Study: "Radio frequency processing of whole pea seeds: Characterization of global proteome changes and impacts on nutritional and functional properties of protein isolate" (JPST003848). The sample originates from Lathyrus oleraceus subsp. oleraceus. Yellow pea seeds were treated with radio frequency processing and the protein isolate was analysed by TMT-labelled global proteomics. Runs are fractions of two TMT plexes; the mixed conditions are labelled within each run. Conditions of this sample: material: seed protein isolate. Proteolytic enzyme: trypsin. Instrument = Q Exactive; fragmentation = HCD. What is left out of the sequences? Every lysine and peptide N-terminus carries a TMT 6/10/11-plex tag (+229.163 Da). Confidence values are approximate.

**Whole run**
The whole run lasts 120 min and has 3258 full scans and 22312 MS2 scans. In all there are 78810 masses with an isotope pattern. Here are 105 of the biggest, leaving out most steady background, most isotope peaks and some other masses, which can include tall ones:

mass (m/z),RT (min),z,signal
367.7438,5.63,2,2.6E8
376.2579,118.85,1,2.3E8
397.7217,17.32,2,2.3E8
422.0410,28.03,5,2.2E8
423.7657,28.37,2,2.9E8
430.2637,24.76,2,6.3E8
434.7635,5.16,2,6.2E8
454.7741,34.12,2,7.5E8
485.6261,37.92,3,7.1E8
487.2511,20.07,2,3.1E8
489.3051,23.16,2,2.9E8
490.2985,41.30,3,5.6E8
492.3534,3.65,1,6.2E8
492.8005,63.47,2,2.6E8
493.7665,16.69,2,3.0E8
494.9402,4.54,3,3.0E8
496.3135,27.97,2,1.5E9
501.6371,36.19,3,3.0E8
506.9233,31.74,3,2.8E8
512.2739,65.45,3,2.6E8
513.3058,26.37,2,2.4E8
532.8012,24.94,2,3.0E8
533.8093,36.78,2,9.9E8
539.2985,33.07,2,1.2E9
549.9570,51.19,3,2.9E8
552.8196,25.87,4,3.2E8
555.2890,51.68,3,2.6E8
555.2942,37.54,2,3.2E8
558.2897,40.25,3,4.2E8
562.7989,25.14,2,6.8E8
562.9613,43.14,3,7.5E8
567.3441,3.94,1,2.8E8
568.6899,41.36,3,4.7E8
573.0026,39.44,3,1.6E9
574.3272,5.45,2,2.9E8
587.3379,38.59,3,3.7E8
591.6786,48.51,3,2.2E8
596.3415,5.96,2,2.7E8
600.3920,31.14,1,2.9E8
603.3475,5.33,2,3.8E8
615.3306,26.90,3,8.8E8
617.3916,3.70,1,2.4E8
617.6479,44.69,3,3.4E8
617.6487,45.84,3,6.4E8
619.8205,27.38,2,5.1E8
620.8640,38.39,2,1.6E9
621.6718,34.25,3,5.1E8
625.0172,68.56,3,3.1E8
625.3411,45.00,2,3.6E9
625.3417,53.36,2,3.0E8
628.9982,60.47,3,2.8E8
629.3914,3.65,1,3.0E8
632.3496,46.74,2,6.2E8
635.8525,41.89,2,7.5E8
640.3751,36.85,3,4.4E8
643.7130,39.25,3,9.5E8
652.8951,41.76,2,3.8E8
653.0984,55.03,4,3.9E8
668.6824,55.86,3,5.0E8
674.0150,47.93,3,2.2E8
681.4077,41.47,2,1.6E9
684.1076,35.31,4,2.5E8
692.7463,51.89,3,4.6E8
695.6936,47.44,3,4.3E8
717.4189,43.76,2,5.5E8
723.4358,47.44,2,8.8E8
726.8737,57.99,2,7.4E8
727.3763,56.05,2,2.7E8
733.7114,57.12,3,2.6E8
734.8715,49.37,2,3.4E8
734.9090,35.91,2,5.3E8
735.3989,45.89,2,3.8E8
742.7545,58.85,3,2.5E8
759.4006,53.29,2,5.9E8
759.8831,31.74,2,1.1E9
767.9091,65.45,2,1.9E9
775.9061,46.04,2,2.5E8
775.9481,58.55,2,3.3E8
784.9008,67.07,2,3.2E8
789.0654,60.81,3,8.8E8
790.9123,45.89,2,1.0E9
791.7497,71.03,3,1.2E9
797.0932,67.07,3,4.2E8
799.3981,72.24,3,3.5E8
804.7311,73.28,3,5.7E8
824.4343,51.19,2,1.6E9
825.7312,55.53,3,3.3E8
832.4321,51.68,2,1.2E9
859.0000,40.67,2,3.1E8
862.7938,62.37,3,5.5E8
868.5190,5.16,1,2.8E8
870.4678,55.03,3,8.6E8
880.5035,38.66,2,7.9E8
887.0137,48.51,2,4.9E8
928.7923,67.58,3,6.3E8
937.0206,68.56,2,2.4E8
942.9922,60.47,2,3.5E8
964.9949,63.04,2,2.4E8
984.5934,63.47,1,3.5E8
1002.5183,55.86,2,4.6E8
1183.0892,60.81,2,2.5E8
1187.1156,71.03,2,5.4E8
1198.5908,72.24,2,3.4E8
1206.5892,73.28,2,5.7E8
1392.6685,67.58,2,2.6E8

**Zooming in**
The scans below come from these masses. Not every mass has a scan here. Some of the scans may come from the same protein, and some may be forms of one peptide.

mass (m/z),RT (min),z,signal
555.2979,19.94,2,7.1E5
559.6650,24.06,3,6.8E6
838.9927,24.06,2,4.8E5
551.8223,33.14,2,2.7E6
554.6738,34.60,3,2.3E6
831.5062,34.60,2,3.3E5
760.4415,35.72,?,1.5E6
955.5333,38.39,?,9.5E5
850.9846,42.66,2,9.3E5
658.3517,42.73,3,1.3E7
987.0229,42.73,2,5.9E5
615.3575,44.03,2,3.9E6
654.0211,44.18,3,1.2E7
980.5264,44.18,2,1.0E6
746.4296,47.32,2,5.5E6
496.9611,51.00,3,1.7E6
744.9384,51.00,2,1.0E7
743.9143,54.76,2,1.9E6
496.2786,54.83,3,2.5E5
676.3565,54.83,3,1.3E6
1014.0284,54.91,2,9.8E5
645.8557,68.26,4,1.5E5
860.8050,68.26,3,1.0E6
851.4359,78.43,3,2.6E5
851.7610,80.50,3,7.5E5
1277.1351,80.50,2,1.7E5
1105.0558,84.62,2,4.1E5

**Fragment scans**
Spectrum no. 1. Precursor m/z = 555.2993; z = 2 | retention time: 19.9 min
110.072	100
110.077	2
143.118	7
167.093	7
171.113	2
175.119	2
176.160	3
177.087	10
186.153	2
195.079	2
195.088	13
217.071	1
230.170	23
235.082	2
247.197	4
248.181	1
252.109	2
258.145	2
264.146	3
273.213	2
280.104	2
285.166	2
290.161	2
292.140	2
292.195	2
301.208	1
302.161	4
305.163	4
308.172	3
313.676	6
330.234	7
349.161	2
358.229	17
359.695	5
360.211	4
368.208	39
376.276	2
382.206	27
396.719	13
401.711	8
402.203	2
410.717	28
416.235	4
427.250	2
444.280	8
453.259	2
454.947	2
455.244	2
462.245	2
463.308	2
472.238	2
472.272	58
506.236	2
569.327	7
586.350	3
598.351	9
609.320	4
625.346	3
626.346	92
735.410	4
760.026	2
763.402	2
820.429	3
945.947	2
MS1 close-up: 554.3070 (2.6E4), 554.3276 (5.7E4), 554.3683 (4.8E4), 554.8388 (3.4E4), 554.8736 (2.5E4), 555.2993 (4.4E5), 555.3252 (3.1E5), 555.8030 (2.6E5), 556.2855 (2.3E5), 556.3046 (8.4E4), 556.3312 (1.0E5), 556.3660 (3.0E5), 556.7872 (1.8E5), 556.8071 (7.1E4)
Annotation: 177.087 (y2); 358.229 (b1); 472.272 (b2); 569.327 (b3); 626.346 (b4); 763.402 (b5); 382.206 (b5^2); 820.429 (b6); 410.717 (b6^2); 455.244 (b2-17); 609.320 (b4-17); 401.711 (b6-18^2); 402.203 (b6-17^2); 330.234 (a1); 444.280 (a2); 598.351 (a4); 735.410 (a5); 143.118 (int. GI-28); 167.093 (int. GH-28); 171.113 (int. GI); 195.088 (int. GH); 252.109 (int. GHG); 258.145 (int. GIS); 292.140 (int. PGH); 308.172 (int. HGI); 349.161 (int. PGHG); 462.245 (int. PGHGI); 110.072 (imm. H); 230.170 (whole tag)
Top candidate: QNPGHGISA
Posterior probability: 0.98
Other possibilities: none found

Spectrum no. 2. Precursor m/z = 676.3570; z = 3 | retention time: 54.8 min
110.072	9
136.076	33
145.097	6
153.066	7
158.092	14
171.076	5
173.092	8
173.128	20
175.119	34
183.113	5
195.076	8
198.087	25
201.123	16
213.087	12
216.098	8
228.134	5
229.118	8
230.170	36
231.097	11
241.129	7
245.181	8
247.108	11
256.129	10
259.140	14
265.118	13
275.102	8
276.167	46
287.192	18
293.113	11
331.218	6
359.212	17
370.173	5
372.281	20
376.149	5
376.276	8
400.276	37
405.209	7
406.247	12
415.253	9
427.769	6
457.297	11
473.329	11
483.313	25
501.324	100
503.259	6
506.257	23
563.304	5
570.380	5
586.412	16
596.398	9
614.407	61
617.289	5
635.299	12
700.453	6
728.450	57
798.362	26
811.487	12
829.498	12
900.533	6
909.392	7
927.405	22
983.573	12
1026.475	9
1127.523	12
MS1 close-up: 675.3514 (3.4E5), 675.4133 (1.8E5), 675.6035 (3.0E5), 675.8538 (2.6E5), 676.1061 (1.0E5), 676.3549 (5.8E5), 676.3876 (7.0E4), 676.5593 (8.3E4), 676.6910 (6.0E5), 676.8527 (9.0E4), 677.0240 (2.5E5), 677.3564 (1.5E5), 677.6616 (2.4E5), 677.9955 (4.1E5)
Annotation: 175.119 (y1); 276.167 (y2); 405.209 (y3); 506.257 (y4); 635.299 (y5); 798.362 (y6); 927.405 (y7); 1026.475 (y8); 1127.523 (y9); 287.192 (b1); 400.276 (b2); 501.324 (b3); 614.407 (b4); 728.450 (b5); 829.498 (b6); 900.533 (b7); 158.092 (y1-17); 259.140 (y2-17); 617.289 (y5-18); 909.392 (y7-18); 483.313 (b3-18); 596.398 (b4-18); 811.487 (b6-18); 983.573 (b8-18); 372.281 (a2); 473.329 (a3); 586.412 (a4); 700.453 (a5); 145.097 (int. TA-28); 173.092 (int. TA); 173.128 (int. TV-28); 183.113 (int. TV-18); 198.087 (int. NT-18); 201.123 (int. TV); 213.087 (int. ET-18); 216.098 (int. NT); 228.134 (int. IN); 229.118 (int. VE); 231.097 (int. ET); 265.118 (int. EY-28); 275.102 (int. EY-18); 293.113 (int. EY); 136.076 (imm. Y); 230.170 (whole tag)
Top candidate: GITINTATVEYETETR
Posterior probability: 0.99
Other possibilities: none found

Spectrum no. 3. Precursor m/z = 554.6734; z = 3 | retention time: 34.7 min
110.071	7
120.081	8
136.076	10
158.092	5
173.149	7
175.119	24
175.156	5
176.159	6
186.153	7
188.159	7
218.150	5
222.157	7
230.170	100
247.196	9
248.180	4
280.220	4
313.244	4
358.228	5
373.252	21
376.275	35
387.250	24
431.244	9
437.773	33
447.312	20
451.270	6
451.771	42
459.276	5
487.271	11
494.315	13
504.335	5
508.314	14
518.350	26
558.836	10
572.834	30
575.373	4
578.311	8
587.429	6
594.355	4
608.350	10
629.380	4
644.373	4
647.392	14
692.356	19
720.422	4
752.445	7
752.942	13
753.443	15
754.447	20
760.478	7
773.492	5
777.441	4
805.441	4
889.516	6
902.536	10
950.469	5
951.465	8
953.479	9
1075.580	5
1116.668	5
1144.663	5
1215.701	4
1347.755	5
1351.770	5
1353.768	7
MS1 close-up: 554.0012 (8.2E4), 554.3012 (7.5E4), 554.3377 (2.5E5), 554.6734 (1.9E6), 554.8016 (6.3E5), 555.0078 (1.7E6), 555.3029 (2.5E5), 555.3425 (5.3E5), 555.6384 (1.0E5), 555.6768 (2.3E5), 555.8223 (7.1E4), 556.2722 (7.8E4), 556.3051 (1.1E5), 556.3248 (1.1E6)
Annotation: 376.275 (y1); 447.312 (y2); 518.350 (y3); 647.392 (y4); 760.478 (y5); 889.516 (y6); 1075.580 (y8); 587.429 (b1); 773.492 (b3); 387.250 (b3^2); 902.536 (b4); 451.771 (b4^2); 508.314 (b5^2); 1144.663 (b6); 572.834 (b6^2); 1215.701 (b7); 608.350 (b7^2); 629.380 (y4-18); 1116.668 (a6); 230.170 (whole tag)
Top candidate: KGEELEAAK
Posterior probability: 0.99
Other possibilities: none found

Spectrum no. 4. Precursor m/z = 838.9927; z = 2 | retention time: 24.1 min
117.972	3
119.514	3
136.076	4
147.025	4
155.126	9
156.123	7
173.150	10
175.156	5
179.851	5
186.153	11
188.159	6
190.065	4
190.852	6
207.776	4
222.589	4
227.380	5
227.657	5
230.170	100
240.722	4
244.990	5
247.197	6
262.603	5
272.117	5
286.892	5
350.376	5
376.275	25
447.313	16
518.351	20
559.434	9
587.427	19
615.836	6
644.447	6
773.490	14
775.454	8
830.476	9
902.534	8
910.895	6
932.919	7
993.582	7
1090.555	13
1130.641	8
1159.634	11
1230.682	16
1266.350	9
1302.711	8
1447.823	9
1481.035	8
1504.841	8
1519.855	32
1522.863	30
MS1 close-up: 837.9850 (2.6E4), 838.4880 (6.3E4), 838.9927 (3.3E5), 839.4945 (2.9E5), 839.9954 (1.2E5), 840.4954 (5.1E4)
Annotation: 376.275 (y1); 447.313 (y2); 518.351 (y3); 775.454 (y5); 1090.555 (y8); 587.427 (b1); 644.447 (b2); 773.490 (b3); 902.534 (b4); 1159.634 (b6); 1230.682 (b7); 615.836 (b7^2); 559.434 (a1); 830.476 (precursor-17^2); 230.170 (whole tag)
Top candidate: KGEEQEAAK
Posterior probability: 0.99
Other possibilities: none found

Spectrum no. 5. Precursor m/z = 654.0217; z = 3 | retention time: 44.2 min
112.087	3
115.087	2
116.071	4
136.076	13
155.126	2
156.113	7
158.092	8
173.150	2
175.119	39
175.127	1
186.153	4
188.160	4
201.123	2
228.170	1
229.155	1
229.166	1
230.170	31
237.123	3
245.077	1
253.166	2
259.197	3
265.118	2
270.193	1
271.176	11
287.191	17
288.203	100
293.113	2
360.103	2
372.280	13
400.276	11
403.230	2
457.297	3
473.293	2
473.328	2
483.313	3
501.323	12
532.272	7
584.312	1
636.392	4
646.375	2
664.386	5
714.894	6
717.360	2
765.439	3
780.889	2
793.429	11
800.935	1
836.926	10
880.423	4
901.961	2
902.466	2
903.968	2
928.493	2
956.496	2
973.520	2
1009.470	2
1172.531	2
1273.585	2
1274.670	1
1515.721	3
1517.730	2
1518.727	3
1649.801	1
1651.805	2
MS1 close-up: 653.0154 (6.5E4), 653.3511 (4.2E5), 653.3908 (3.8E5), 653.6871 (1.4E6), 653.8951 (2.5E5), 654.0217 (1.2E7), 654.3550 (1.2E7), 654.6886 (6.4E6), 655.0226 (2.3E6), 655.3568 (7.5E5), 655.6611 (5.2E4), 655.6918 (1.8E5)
Annotation: 175.119 (y1); 288.203 (y2); 403.230 (y3); 532.272 (y4); 584.312 (y7^2); 780.889 (y10^2); 287.191 (b1); 400.276 (b2); 501.323 (b3); 664.386 (b4); 793.429 (b5); 956.496 (b6); 714.894 (b8^2); 836.926 (b10^2); 158.092 (y1-17); 270.193 (y2-18); 271.176 (y2-17); 483.313 (b3-18); 646.375 (b4-18); 259.197 (a1); 372.280 (a2); 473.328 (a3); 636.392 (a4); 765.439 (a5); 928.493 (a6); 237.123 (int. TY-28); 245.077 (int. DE); 265.118 (int. TY); 293.113 (int. YE); 360.103 (int. DED); 473.293 (int. KD); 717.360 (int. KDED); 112.087 (imm. R-17); 136.076 (imm. Y); 230.170 (whole tag)
Top candidate: GITYEYKDEDLR
Posterior probability: 0.99
Other possibilities: none found

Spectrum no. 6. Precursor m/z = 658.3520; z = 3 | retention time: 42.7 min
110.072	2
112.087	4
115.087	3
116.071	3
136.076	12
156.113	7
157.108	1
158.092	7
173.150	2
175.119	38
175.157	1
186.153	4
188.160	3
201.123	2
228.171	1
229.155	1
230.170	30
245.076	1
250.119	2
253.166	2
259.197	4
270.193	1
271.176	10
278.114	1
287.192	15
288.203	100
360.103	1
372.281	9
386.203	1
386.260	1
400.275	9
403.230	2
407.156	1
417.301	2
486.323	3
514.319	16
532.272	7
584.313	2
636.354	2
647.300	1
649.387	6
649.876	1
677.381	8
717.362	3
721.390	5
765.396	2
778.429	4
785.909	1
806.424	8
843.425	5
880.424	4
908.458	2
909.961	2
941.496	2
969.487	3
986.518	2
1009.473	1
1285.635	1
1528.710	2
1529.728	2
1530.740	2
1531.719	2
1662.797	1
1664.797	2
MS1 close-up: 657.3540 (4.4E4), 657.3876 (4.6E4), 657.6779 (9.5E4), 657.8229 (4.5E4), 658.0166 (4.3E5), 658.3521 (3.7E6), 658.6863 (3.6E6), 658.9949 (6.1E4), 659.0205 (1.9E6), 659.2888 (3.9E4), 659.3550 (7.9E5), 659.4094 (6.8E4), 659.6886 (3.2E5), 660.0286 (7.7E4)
Annotation: 175.119 (y1); 288.203 (y2); 403.230 (y3); 532.272 (y4); 647.300 (y5); 584.313 (y7^2); 287.192 (b1); 400.275 (b2); 514.319 (b3); 677.381 (b4); 806.424 (b5); 969.487 (b6); 721.390 (b8^2); 785.909 (b9^2); 843.425 (b10^2); 157.108 (y1-18); 158.092 (y1-17); 270.193 (y2-18); 271.176 (y2-17); 386.203 (y3-17); 259.197 (a1); 372.281 (a2); 486.323 (a3); 649.387 (a4); 778.429 (a5); 941.496 (a6); 245.076 (int. DE); 250.119 (int. NY-28); 278.114 (int. NY); 360.103 (int. DED); 407.156 (int. NYE); 636.354 (int. YKD); 717.362 (int. KDED); 765.396 (int. EYKD); 112.087 (imm. R-17); 136.076 (imm. Y); 230.170 (whole tag)
Top candidate: GINYEYKDEDLR
Posterior probability: 0.99
Other possibilities: none found

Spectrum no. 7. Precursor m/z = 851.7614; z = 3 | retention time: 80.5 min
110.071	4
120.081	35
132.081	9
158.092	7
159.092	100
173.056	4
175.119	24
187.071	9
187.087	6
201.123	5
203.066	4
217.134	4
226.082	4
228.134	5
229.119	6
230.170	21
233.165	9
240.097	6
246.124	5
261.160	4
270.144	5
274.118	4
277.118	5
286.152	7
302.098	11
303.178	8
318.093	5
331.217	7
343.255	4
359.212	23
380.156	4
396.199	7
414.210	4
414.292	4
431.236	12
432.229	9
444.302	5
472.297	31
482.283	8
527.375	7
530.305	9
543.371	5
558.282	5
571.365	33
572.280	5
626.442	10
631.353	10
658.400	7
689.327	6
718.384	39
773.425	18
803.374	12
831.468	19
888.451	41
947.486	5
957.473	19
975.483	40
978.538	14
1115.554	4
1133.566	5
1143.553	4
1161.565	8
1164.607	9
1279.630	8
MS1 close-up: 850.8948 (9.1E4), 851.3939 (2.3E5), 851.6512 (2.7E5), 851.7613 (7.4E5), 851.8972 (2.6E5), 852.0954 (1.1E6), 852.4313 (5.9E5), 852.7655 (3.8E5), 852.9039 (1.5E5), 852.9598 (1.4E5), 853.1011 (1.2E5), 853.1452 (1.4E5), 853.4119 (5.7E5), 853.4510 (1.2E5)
Annotation: 175.119 (y1); 303.178 (y2); 431.236 (y3); 530.305 (y4); 631.353 (y5); 718.384 (y6); 831.468 (y7); 978.538 (y8); 1164.607 (y10); 1279.630 (y11); 359.212 (b1); 472.297 (b2); 571.365 (b3); 658.400 (b4); 773.425 (b5); 888.451 (b6); 975.483 (b7); 1161.565 (b8); 158.092 (y1-17); 286.152 (y2-17); 414.210 (y3-17); 957.473 (b7-18); 1143.553 (b8-18); 331.217 (a1); 444.302 (a2); 543.371 (a3); 947.486 (a7); 1133.566 (a8); 173.056 (int. N(+0.98)G); 187.071 (int. GE); 201.123 (int. IS); 203.066 (int. SD); 228.134 (int. VQ); 229.119 (int. LN(+0.98)); 233.165 (int. FI-28); 246.124 (int. SW-28); 261.160 (int. FI); 274.118 (int. SW); 277.118 (int. EF); 302.098 (int. N(+0.98)GE); 318.093 (int. SDD); 120.081 (imm. F); 159.092 (imm. W); 230.170 (whole tag)
Top candidate: ELVSDDSWLN(+0.98)GEFISTVQQR
Posterior probability: 0.99
Other possibilities: none found

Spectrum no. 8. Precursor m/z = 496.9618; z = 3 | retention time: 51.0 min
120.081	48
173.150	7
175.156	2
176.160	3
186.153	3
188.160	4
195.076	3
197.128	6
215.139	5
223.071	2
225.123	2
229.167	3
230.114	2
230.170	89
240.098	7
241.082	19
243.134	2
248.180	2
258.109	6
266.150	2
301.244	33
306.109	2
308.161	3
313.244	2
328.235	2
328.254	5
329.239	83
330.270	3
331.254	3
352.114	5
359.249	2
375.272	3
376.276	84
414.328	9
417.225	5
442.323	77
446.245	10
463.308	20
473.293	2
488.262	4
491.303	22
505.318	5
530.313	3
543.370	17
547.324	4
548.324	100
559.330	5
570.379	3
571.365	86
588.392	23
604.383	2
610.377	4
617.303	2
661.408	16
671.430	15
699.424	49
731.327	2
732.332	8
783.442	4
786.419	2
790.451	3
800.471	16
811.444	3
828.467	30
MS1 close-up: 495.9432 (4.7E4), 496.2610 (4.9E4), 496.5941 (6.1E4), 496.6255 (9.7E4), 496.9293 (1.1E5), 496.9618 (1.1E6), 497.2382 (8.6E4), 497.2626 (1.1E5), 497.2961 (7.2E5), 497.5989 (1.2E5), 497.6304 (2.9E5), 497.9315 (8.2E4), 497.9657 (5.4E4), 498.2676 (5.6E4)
Annotation: 376.276 (y1); 491.303 (y2); 548.324 (y3); 661.408 (y4); 790.451 (y5); 329.239 (b1); 442.323 (b2); 571.365 (b3); 699.424 (b4); 828.467 (b5); 359.249 (y1-17); 473.293 (y2-18); 530.313 (y3-18); 266.150 (y3-17^2); 811.444 (b5-17); 301.244 (a1); 414.328 (a2); 543.370 (a3); 671.430 (a4); 800.471 (a5); 215.139 (int. LE-28); 225.123 (int. LE-18); 230.114 (int. EQ-28); 240.098 (int. EQ-18); 243.134 (int. LE); 258.109 (int. EQ); 230.170 (whole tag)
Top candidate: VLEQELGDK
Posterior probability: 0.99
Other possibilities: none found

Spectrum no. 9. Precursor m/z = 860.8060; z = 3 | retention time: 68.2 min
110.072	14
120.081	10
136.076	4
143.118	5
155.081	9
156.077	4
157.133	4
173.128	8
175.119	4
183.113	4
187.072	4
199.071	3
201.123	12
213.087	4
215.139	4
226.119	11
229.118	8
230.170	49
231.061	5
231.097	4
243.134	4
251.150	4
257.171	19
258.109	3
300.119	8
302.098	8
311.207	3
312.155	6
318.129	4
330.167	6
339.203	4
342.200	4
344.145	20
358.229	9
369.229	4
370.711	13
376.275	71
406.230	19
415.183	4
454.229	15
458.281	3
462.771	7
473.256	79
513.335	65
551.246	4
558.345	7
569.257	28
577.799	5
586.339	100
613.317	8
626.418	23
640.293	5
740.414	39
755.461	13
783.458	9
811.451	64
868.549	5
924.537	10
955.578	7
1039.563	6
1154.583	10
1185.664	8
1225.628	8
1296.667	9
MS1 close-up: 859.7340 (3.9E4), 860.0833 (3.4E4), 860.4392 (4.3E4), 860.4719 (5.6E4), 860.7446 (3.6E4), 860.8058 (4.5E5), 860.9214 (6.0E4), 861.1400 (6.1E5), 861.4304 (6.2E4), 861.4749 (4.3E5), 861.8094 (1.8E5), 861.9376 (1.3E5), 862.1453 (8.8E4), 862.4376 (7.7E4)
Annotation: 376.275 (y1); 513.335 (y2); 257.171 (y2^2); 626.418 (y3); 755.461 (y4); 868.549 (y5); 955.578 (y6); 1185.664 (y8); 358.229 (b1); 473.256 (b2); 586.339 (b3); 740.414 (b5); 811.451 (b6); 924.537 (b7); 1039.563 (b8); 1154.583 (b9); 1225.628 (b10); 1296.667 (b11); 369.229 (y4-18^2); 558.345 (a3); 783.458 (a6); 155.081 (int. PG); 173.128 (int. VT-28); 183.113 (int. VT-18); 187.072 (int. DA); 201.123 (int. VT); 213.087 (int. TE-18); 215.139 (int. LE-28); 226.119 (int. PGA); 229.118 (int. DL); 231.061 (int. DD); 231.097 (int. TE); 243.134 (int. LE); 251.150 (int. LH); 258.109 (int. DAA); 300.119 (int. TES-18); 302.098 (int. DDA); 312.155 (int. VTE-18); 318.129 (int. TES); 330.167 (int. VTE); 339.203 (int. LPGA); 344.145 (int. LDD); 415.183 (int. ALDD); 454.229 (int. PGALD); 569.257 (int. PGALDD); 110.072 (imm. H); 230.170 (whole tag)
Top candidate: QDLPGALDDAAVTESLELHK
Posterior probability: 0.99
Other possibilities: none found

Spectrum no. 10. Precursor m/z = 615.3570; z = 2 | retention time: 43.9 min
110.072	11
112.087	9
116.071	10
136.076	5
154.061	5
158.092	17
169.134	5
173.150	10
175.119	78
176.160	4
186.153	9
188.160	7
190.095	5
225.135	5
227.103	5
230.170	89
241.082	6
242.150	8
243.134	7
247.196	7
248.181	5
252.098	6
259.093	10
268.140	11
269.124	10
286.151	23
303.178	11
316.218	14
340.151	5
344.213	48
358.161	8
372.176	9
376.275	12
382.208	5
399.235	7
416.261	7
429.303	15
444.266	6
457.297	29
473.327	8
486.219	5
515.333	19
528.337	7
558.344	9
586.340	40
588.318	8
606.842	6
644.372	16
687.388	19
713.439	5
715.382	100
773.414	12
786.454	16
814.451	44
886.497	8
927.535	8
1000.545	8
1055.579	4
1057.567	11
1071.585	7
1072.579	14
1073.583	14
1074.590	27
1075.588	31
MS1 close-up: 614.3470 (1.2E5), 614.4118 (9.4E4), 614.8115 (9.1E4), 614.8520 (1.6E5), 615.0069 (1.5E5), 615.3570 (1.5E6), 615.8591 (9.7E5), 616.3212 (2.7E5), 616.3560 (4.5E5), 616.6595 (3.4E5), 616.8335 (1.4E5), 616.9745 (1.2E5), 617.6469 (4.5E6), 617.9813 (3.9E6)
Annotation: 175.119 (y1); 303.178 (y2); 416.261 (y3); 515.333 (y4); 644.372 (y5); 773.414 (y6); 886.497 (y7); 344.213 (b1); 457.297 (b2); 586.340 (b3); 715.382 (b4); 814.451 (b5); 927.535 (b6); 158.092 (y1-17); 286.151 (y2-17); 399.235 (y3-17); 316.218 (a1); 429.303 (a2); 558.344 (a3); 687.388 (a4); 786.454 (a5); 606.842 (precursor-17^2); 241.082 (int. EE-18); 242.150 (int. IQ); 243.134 (int. IE); 259.093 (int. EE); 340.151 (int. EEV-18); 358.161 (int. EEV); 372.176 (int. IEE); 112.087 (imm. R-17); 230.170 (whole tag)
Top candidate: NIEEVIQR
Posterior probability: 0.99
Other possibilities: none found

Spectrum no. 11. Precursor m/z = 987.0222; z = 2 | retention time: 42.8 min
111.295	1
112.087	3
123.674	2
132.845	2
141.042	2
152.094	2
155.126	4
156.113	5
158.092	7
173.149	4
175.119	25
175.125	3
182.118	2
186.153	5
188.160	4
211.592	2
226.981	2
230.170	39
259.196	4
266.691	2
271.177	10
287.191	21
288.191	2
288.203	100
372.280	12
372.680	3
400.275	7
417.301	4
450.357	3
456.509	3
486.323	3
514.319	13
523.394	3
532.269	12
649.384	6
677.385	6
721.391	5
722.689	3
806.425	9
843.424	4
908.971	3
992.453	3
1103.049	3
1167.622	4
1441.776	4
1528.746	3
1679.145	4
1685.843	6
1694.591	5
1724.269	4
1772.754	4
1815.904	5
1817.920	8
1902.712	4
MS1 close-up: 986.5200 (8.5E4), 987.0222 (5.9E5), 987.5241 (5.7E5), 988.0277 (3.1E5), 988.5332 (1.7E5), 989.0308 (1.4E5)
Same neutral mass as scan 6, at another charge and at about the same time. The peaks in common include scan 6's b3, b4, b5, b8^2, b10^2, y1, y2 and y4.
Annotation: 175.119 (y1); 288.203 (y2); 532.269 (y4); 1167.622 (y7); 287.191 (b1); 400.275 (b2); 514.319 (b3); 677.385 (b4); 806.425 (b5); 1441.776 (b8); 721.391 (b8^2); 1685.843 (b10); 843.424 (b10^2); 158.092 (y1-17); 271.177 (y2-17); 259.196 (a1); 372.280 (a2); 486.323 (a3); 649.384 (a4); 112.087 (imm. R-17); 230.170 (whole tag)
Top candidate: GINYEYKDEDLR
Posterior probability: 0.99
Other possibilities: none found

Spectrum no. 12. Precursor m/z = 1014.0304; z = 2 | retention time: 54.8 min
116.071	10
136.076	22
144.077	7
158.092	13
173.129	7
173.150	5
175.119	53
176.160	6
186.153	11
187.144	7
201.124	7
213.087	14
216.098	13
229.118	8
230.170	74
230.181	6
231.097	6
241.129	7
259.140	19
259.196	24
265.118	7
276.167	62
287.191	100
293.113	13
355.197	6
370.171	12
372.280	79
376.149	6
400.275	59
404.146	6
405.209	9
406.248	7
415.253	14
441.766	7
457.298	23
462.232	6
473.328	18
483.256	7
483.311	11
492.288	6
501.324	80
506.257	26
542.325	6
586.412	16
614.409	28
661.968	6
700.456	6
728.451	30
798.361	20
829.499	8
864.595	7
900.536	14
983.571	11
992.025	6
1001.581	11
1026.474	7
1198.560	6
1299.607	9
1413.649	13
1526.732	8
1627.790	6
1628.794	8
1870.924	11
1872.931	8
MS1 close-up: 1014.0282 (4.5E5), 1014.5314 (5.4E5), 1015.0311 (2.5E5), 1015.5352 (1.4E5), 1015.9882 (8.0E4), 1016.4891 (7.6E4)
Same neutral mass as scan 2, in a different charge state and at about the same time. The peaks in common include that scan's b6, b7, y1, y2, y3, y4, y6 and y8.
Annotation: 175.119 (y1); 276.167 (y2); 405.209 (y3); 506.257 (y4); 798.361 (y6); 1026.474 (y8); 1198.560 (y10); 1299.607 (y11); 1413.649 (y12); 1526.732 (y13); 1627.790 (y14); 287.191 (b1); 400.275 (b2); 501.324 (b3); 614.409 (b4); 728.451 (b5); 829.499 (b6); 900.536 (b7); 1001.581 (b8); 158.092 (y1-17); 259.140 (y2-17); 483.311 (b3-18); 983.571 (b8-18); 259.196 (a1); 372.280 (a2); 473.328 (a3); 586.412 (a4); 700.456 (a5); 173.129 (int. TV-28); 201.124 (int. TV); 213.087 (int. ET-18); 216.098 (int. NT); 229.118 (int. VE); 231.097 (int. ET); 265.118 (int. EY-28); 293.113 (int. EY); 136.076 (imm. Y); 230.170 (whole tag); 1628.794 (y14 iso1)
Top candidate: GITINTATVEYETETR
Posterior probability: 0.99
Other possibilities: none found

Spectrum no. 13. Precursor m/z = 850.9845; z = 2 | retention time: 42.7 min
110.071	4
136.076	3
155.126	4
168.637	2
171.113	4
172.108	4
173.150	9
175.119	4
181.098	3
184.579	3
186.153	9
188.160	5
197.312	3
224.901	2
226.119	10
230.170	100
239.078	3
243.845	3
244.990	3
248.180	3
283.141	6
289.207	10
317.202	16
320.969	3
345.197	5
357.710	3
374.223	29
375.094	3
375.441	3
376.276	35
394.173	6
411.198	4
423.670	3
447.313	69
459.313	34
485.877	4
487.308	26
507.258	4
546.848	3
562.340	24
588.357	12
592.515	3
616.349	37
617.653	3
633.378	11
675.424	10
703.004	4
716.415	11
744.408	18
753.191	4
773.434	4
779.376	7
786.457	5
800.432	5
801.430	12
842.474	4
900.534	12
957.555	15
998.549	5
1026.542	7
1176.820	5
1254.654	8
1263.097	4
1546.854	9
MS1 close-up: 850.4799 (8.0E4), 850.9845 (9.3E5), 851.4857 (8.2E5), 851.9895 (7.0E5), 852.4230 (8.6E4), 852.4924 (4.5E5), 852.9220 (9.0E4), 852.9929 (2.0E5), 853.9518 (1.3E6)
Annotation: 376.276 (y1); 447.313 (y2); 562.340 (y3); 675.424 (y4); 900.534 (y6); 957.555 (y7); 317.202 (b1); 374.223 (b2); 487.308 (b3); 616.349 (b4); 744.408 (b5); 801.430 (b6); 1026.542 (b8); 1254.654 (b10); 786.457 (y5-17); 289.207 (a1); 459.313 (a3); 588.357 (a4); 716.415 (a5); 773.434 (a6); 998.549 (a8); 842.474 (precursor-17^2); 171.113 (int. GI); 226.119 (int. PQ); 283.141 (int. QGP); 411.198 (int. QGPQ); 230.170 (whole tag)
Top candidate: SGIEQGPQIDAK
Posterior probability: 0.99
Other possibilities: none found

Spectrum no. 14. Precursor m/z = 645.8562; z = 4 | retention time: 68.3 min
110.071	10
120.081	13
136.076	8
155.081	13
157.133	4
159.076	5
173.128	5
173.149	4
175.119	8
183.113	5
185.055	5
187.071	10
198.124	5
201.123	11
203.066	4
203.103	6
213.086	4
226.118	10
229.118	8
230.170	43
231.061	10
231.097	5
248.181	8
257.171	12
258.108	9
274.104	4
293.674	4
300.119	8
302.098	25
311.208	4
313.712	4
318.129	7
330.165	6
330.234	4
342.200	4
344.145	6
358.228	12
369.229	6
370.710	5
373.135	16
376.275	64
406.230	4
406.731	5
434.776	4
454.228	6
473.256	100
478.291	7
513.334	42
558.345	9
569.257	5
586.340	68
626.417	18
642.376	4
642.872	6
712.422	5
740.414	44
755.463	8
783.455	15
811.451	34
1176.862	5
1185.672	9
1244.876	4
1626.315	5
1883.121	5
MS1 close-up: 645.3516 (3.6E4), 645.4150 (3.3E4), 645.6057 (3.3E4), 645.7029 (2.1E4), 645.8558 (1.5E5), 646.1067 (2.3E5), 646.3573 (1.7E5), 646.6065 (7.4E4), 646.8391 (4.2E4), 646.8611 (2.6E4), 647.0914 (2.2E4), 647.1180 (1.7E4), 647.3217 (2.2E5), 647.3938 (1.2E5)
Same neutral mass as scan 9, in a different charge state and at about the same time. The peaks in common include that scan's b5, b6, y1, y2, y2^2, y3, y4 and y8.
Annotation: 376.275 (y1); 513.334 (y2); 257.171 (y2^2); 626.417 (y3); 313.712 (y3^2); 755.463 (y4); 434.776 (y5^2); 478.291 (y6^2); 1185.672 (y8); 642.872 (y9^2); 358.228 (b1); 473.256 (b2); 586.340 (b3); 740.414 (b5); 811.451 (b6); 369.229 (y4-18^2); 330.234 (a1); 558.345 (a3); 712.422 (a5); 783.455 (a6); 155.081 (int. PG); 159.076 (int. DA-28); 173.128 (int. VT-28); 183.113 (int. VT-18); 187.071 (int. DA); 201.123 (int. VT); 203.066 (int. DD-28); 203.103 (int. TE-28); 213.086 (int. TE-18); 226.118 (int. PGA); 229.118 (int. DL); 231.061 (int. DD); 231.097 (int. TE); 258.108 (int. DAA); 300.119 (int. TES-18); 302.098 (int. DDA); 318.129 (int. TES); 330.165 (int. VTE); 344.145 (int. LDD); 373.135 (int. DDAA); 454.228 (int. PGALD); 569.257 (int. PGALDD); 110.071 (imm. H); 230.170 (whole tag)
Top candidate: QDLPGALDDAAVTESLELHK
Posterior probability: 0.99
Other possibilities: none found

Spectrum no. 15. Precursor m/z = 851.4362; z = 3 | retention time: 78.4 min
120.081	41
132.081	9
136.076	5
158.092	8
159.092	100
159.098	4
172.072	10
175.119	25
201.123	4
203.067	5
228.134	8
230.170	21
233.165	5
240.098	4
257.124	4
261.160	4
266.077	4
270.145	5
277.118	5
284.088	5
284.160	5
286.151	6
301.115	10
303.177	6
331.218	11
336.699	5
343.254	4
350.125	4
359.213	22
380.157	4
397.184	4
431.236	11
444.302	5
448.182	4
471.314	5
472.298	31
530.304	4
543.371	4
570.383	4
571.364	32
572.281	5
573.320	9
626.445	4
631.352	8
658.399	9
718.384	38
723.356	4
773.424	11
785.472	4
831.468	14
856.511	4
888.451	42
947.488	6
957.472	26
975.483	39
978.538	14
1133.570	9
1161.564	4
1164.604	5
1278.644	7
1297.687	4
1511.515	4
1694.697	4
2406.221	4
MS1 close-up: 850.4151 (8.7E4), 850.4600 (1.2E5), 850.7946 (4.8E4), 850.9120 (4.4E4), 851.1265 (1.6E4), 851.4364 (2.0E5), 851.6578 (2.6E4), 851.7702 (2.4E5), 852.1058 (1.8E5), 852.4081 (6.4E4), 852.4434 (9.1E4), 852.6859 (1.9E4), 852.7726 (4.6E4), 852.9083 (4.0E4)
Compared with scan 7, this peptide measures about 0.98 Da lighter. Recurring here: that scan's y2, y3, y4, y5, y6, y7, y8 and y10. Moved by the same mass: that scan's y11 to 1278.644.
Annotation: 175.119 (y1); 303.177 (y2); 431.236 (y3); 530.304 (y4); 631.352 (y5); 718.384 (y6); 831.468 (y7); 978.538 (y8); 1164.604 (y10); 1278.644 (y11); 359.213 (b1); 472.298 (b2); 571.364 (b3); 658.399 (b4); 773.424 (b5); 888.451 (b6); 975.483 (b7); 1161.564 (b8); 158.092 (y1-17); 286.151 (y2-17); 957.472 (b7-18); 331.218 (a1); 444.302 (a2); 543.371 (a3); 947.488 (a7); 1133.570 (a8); 172.072 (int. NG); 201.123 (int. IS); 203.067 (int. SD); 228.134 (int. LN); 233.165 (int. FI-28); 257.124 (int. QQ); 261.160 (int. FI); 277.118 (int. EF); 301.115 (int. NGE); 448.182 (int. NGEF); 120.081 (imm. F); 159.092 (imm. W); 230.170 (whole tag)
Top candidate: ELVSDDSWLNGEFISTVQQR
Posterior probability: 0.99
Other possibilities: none found

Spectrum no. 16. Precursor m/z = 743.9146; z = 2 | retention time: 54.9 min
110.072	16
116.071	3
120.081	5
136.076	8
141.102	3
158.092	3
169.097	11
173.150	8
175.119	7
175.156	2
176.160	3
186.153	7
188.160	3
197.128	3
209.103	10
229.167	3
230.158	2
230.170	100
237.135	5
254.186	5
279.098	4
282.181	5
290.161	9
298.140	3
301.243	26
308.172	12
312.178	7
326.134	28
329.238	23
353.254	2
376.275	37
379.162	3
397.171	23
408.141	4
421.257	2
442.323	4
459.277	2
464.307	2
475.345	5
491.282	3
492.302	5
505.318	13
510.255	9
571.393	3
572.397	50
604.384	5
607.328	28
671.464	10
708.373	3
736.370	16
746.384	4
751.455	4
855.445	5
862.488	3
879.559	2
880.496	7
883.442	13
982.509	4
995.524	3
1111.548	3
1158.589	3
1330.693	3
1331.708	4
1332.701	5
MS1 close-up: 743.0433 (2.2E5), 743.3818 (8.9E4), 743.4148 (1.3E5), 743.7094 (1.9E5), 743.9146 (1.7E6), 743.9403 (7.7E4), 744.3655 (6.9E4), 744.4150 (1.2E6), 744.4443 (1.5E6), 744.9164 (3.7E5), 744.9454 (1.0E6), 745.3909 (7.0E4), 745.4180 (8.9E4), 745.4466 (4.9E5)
Annotation: 376.275 (y1); 505.318 (y2); 604.384 (y3); 751.455 (y4); 880.496 (y5); 995.524 (y6); 1158.589 (y7); 329.238 (b1); 492.302 (b2); 607.328 (b3); 736.370 (b4); 883.442 (b5); 982.509 (b6); 1111.548 (b7); 862.488 (y5-18); 301.243 (a1); 464.307 (a2); 708.373 (a4); 855.445 (a5); 408.141 (int. YDE); 120.081 (imm. F); 136.076 (imm. Y); 230.170 (whole tag)
Top candidate: VYDEFVEK
Posterior probability: 0.99
Other possibilities: none found

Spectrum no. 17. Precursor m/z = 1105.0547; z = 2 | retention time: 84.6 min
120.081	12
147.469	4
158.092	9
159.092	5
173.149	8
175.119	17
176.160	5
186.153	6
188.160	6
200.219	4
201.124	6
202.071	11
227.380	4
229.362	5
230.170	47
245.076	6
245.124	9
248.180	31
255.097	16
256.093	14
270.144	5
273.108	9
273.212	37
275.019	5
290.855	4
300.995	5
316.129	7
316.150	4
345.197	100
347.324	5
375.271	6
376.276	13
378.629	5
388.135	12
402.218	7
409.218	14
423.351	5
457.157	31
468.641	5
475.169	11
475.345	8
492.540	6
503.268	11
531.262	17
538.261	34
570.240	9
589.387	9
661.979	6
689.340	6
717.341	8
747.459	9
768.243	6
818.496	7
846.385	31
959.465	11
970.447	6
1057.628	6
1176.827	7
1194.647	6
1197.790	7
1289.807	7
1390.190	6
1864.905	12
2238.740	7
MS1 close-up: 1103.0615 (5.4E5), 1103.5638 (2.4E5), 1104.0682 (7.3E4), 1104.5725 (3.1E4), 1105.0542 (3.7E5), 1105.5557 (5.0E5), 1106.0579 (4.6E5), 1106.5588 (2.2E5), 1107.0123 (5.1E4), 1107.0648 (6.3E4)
Annotation: 175.119 (y1); 409.218 (y3); 538.261 (y4); 1864.905 (y16); 345.197 (b1); 402.218 (b2); 531.262 (b3); 717.341 (b4); 846.385 (b5); 959.465 (b6); 158.092 (y1-17); 245.124 (y2-17); 503.268 (a3); 689.340 (a4); 316.150 (int. SID); 120.081 (imm. F); 159.092 (imm. W); 230.170 (whole tag)
Top candidate: N(+0.98)GEWEIVQGLSIDEFSR
Posterior probability: 0.99
Other possibilities: none found

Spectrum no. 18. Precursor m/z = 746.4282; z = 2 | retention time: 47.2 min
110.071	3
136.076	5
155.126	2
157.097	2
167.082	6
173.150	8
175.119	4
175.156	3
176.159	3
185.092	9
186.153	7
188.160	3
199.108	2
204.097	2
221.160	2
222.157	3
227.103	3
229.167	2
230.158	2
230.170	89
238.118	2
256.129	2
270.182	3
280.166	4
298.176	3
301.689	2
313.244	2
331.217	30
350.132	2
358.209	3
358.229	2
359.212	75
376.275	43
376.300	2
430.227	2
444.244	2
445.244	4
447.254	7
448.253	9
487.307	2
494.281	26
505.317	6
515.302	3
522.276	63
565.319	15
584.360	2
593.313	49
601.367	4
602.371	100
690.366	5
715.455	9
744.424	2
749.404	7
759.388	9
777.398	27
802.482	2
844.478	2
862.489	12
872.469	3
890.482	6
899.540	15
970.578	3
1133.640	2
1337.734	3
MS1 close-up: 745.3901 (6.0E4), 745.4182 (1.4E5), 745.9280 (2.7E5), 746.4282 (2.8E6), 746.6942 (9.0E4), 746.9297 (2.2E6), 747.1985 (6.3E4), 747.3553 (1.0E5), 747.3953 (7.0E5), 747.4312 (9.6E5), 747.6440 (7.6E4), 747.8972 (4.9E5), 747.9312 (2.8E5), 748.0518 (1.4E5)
Annotation: 376.275 (y1); 505.317 (y2); 602.371 (y3); 715.455 (y4); 358.229 (y4^2); 802.482 (y5); 899.540 (y6); 970.578 (y7); 1133.640 (y8); 359.212 (b1); 522.276 (b2); 593.313 (b3); 690.366 (b4); 777.398 (b5); 890.482 (b6); 487.307 (y2-18); 584.360 (y3-18); 759.388 (b5-18); 872.469 (b6-18); 331.217 (a1); 494.281 (a2); 565.319 (a3); 749.404 (a5); 862.489 (a6); 157.097 (int. PS-28); 167.082 (int. PS-18); 185.092 (int. PS); 199.108 (int. PE-28); 227.103 (int. PE); 238.118 (int. APS-18); 256.129 (int. APS); 280.166 (int. PSI-18); 298.176 (int. PSI); 136.076 (imm. Y); 230.170 (whole tag)
Top candidate: EYAPSIPEK
Posterior probability: 0.99
Other possibilities: none found

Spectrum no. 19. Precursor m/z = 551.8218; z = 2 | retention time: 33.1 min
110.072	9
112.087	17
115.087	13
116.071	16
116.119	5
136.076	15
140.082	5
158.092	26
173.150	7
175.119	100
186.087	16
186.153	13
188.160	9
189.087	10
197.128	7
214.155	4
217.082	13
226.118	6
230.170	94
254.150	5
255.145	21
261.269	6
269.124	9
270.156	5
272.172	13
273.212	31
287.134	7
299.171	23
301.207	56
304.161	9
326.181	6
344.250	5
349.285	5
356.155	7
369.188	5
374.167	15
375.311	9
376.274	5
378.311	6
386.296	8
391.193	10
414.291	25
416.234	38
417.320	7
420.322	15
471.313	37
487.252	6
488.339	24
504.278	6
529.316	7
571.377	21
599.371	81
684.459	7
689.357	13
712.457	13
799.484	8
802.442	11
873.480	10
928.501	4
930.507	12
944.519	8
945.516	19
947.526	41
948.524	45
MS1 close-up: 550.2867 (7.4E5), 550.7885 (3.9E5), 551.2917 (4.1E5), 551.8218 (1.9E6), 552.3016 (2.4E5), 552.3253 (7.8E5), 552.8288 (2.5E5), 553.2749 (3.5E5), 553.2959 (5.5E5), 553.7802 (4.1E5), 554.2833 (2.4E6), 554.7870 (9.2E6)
Annotation: 175.119 (y1); 304.161 (y2); 391.193 (y3); 504.278 (y4); 689.357 (y6); 802.442 (y7); 301.207 (b1); 414.291 (b2); 471.313 (b3); 599.371 (b4); 712.457 (b5); 799.484 (b6); 158.092 (y1-17); 287.134 (y2-17); 374.167 (y3-17); 487.252 (y4-17); 273.212 (a1); 386.296 (a2); 571.377 (a4); 684.459 (a5); 186.087 (int. GQ); 189.087 (int. SE-28); 217.082 (int. SE); 299.171 (int. LGQ); 112.087 (imm. R-17); 230.170 (whole tag)
Top candidate: ALGQISER
Posterior probability: 0.90
Other possibilities: none found

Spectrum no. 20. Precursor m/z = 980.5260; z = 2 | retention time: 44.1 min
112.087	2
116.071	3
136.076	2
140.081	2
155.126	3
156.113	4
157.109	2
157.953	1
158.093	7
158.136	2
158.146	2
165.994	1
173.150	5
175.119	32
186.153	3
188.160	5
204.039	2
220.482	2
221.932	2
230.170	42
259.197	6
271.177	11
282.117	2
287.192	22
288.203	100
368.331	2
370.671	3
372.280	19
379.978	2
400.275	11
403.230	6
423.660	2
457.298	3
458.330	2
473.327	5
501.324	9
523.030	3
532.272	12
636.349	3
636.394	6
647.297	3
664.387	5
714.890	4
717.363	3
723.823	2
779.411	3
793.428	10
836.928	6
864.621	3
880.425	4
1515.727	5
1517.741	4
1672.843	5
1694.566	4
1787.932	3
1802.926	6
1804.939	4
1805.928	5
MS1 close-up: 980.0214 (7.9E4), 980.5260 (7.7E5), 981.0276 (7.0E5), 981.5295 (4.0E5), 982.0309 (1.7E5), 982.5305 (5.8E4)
The same neutral mass as scan 5, in a different charge state and at about the same time. Shared peaks include that scan's b4, b5, b8^2, b10^2, y1, y2, y3 and y4.
Annotation: 175.119 (y1); 288.203 (y2); 403.230 (y3); 532.272 (y4); 647.297 (y5); 287.192 (b1); 400.275 (b2); 501.324 (b3); 664.387 (b4); 793.428 (b5); 714.890 (b8^2); 779.411 (b9^2); 1672.843 (b10); 836.928 (b10^2); 157.109 (y1-18); 158.093 (y1-17); 271.177 (y2-17); 259.197 (a1); 372.280 (a2); 473.327 (a3); 636.394 (a4); 717.363 (int. KDED); 112.087 (imm. R-17); 136.076 (imm. Y); 230.170 (whole tag)
Top candidate: GITYEYKDEDLR
Posterior probability: 0.99
Other possibilities: none found

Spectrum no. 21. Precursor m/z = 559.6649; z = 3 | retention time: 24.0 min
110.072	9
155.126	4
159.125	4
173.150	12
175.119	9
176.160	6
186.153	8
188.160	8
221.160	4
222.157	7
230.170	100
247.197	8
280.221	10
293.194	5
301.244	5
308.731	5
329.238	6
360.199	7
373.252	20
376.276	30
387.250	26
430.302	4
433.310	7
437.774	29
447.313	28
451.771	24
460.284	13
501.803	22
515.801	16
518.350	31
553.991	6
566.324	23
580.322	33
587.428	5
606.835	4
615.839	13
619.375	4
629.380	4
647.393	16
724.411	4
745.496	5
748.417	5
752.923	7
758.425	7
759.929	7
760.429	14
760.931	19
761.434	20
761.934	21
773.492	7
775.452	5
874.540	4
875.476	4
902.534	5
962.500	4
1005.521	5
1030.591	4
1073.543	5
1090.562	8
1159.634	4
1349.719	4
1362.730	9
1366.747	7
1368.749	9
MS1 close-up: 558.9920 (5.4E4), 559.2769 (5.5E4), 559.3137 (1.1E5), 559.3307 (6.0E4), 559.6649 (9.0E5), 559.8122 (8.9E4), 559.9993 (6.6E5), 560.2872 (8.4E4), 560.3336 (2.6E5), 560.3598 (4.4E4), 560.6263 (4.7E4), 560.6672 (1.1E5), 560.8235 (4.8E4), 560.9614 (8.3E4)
The same neutral mass as scan 4, in a different charge state and at about the same time. Shared peaks include scan 4's b4, b6, b7^2, y1, y2, y3, y5 and y8.
Annotation: 376.276 (y1); 447.313 (y2); 518.350 (y3); 647.393 (y4); 775.452 (y5); 1090.562 (y8); 587.428 (b1); 773.492 (b3); 387.250 (b3^2); 902.534 (b4); 451.771 (b4^2); 1030.591 (b5); 515.801 (b5^2); 1159.634 (b6); 580.322 (b6^2); 615.839 (b7^2); 629.380 (y4-18); 758.425 (y5-17); 606.835 (b7-18^2); 745.496 (a3); 874.540 (a4); 553.991 (precursor-17^3); 230.170 (whole tag)
Top candidate: KGEEQEAAK
Posterior probability: 0.99
Other possibilities: none found

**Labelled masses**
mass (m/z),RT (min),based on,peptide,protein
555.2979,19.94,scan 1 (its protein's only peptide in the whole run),QNPGHGISA,Uncharacterized protein (A0A9D5ACI6) (rests on one peptide)
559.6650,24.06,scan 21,KGEEQEAAK,a variant or close relative of Glutathione S-transferase (A0A9D4YMK6)
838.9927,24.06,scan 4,KGEEQEAAK,a variant or close relative of Glutathione S-transferase (A0A9D4YMK6)
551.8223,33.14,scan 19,ALGQISER,Malate dehydrogenase (A0A9D5A7Y5)
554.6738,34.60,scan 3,KGEELEAAK,Glutathione S-transferase (A0A9D4YMK6)
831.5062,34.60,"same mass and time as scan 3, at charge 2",KGEELEAAK,Glutathione S-transferase (A0A9D4YMK6)
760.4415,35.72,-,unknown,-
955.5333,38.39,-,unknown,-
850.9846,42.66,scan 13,SGIEQGPQIDAK,aldehyde dehydrogenase (NAD(+)) (A0A9D5APG0)
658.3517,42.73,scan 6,GINYEYKDEDLR,Glutathione S-transferase (A0A9D4YMK6)
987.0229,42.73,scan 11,GINYEYKDEDLR,Glutathione S-transferase (A0A9D4YMK6)
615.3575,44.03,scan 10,NIEEVIQR,aldehyde dehydrogenase (NAD(+)) (A0A9D5APG0)
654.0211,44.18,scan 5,GITYEYKDEDLR,a variant or close relative of Glutathione S-transferase (A0A9D4YMK6)
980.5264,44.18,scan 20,GITYEYKDEDLR,a variant or close relative of Glutathione S-transferase (A0A9D4YMK6)
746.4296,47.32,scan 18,EYAPSIPEK,Malate dehydrogenase (A0A9D5A7Y5)
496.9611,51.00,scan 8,VLEQELGDK,Glutathione S-transferase (A0A9D4YMK6)
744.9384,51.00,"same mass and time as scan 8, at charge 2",VLEQELGDK,Glutathione S-transferase (A0A9D4YMK6)
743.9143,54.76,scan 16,VYDEFVEK,aldehyde dehydrogenase (NAD(+)) (A0A9D5APG0)
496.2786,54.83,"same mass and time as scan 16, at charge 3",VYDEFVEK,aldehyde dehydrogenase (NAD(+)) (A0A9D5APG0)
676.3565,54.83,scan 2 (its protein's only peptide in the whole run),GITINTATVEYETETR,tufA (rests on one peptide)
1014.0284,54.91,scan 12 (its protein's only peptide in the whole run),GITINTATVEYETETR,tufA (rests on one peptide)
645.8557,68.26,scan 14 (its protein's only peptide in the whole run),QDLPGALDDAAVTESLELHK,Arf GTPase arf1 (A0A9D4X564) (rests on one peptide)
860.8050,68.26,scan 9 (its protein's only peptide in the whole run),QDLPGALDDAAVTESLELHK,Arf GTPase arf1 (A0A9D4X564) (rests on one peptide)
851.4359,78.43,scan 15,ELVSDDSWLNGEFISTVQQR,a variant or close relative of Malate dehydrogenase (A0A9D5A7Y5)
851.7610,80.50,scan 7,ELVSDDSWLN(+0.98)GEFISTVQQR,a variant or close relative of Malate dehydrogenase (A0A9D5A7Y5)
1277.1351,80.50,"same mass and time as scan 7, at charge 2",ELVSDDSWLN(+0.98)GEFISTVQQR,a variant or close relative of Malate dehydrogenase (A0A9D5A7Y5)
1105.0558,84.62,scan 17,N(+0.98)GEWEIVQGLSIDEFSR,Malate dehydrogenase (A0A9D5A7Y5)

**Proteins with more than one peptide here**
- Scans 3, 4, 5, 6, 8, 11, 20 and 21: 5 peptides of Glutathione S-transferase (KIW84_010133, A0A9D4YMK6) or of its close relatives.
- Scans 7, 15, 17, 18 and 19: 4 peptides of Malate dehydrogenase (KIW84_063608, A0A9D5A7Y5) or of its close relatives.
- Scans 10, 13 and 16: 3 peptides of aldehyde dehydrogenase (NAD(+)) (KIW84_043710, A0A9D5APG0). These scans cover residues 354-361, 377-388 and 452-459 of its 541 residues.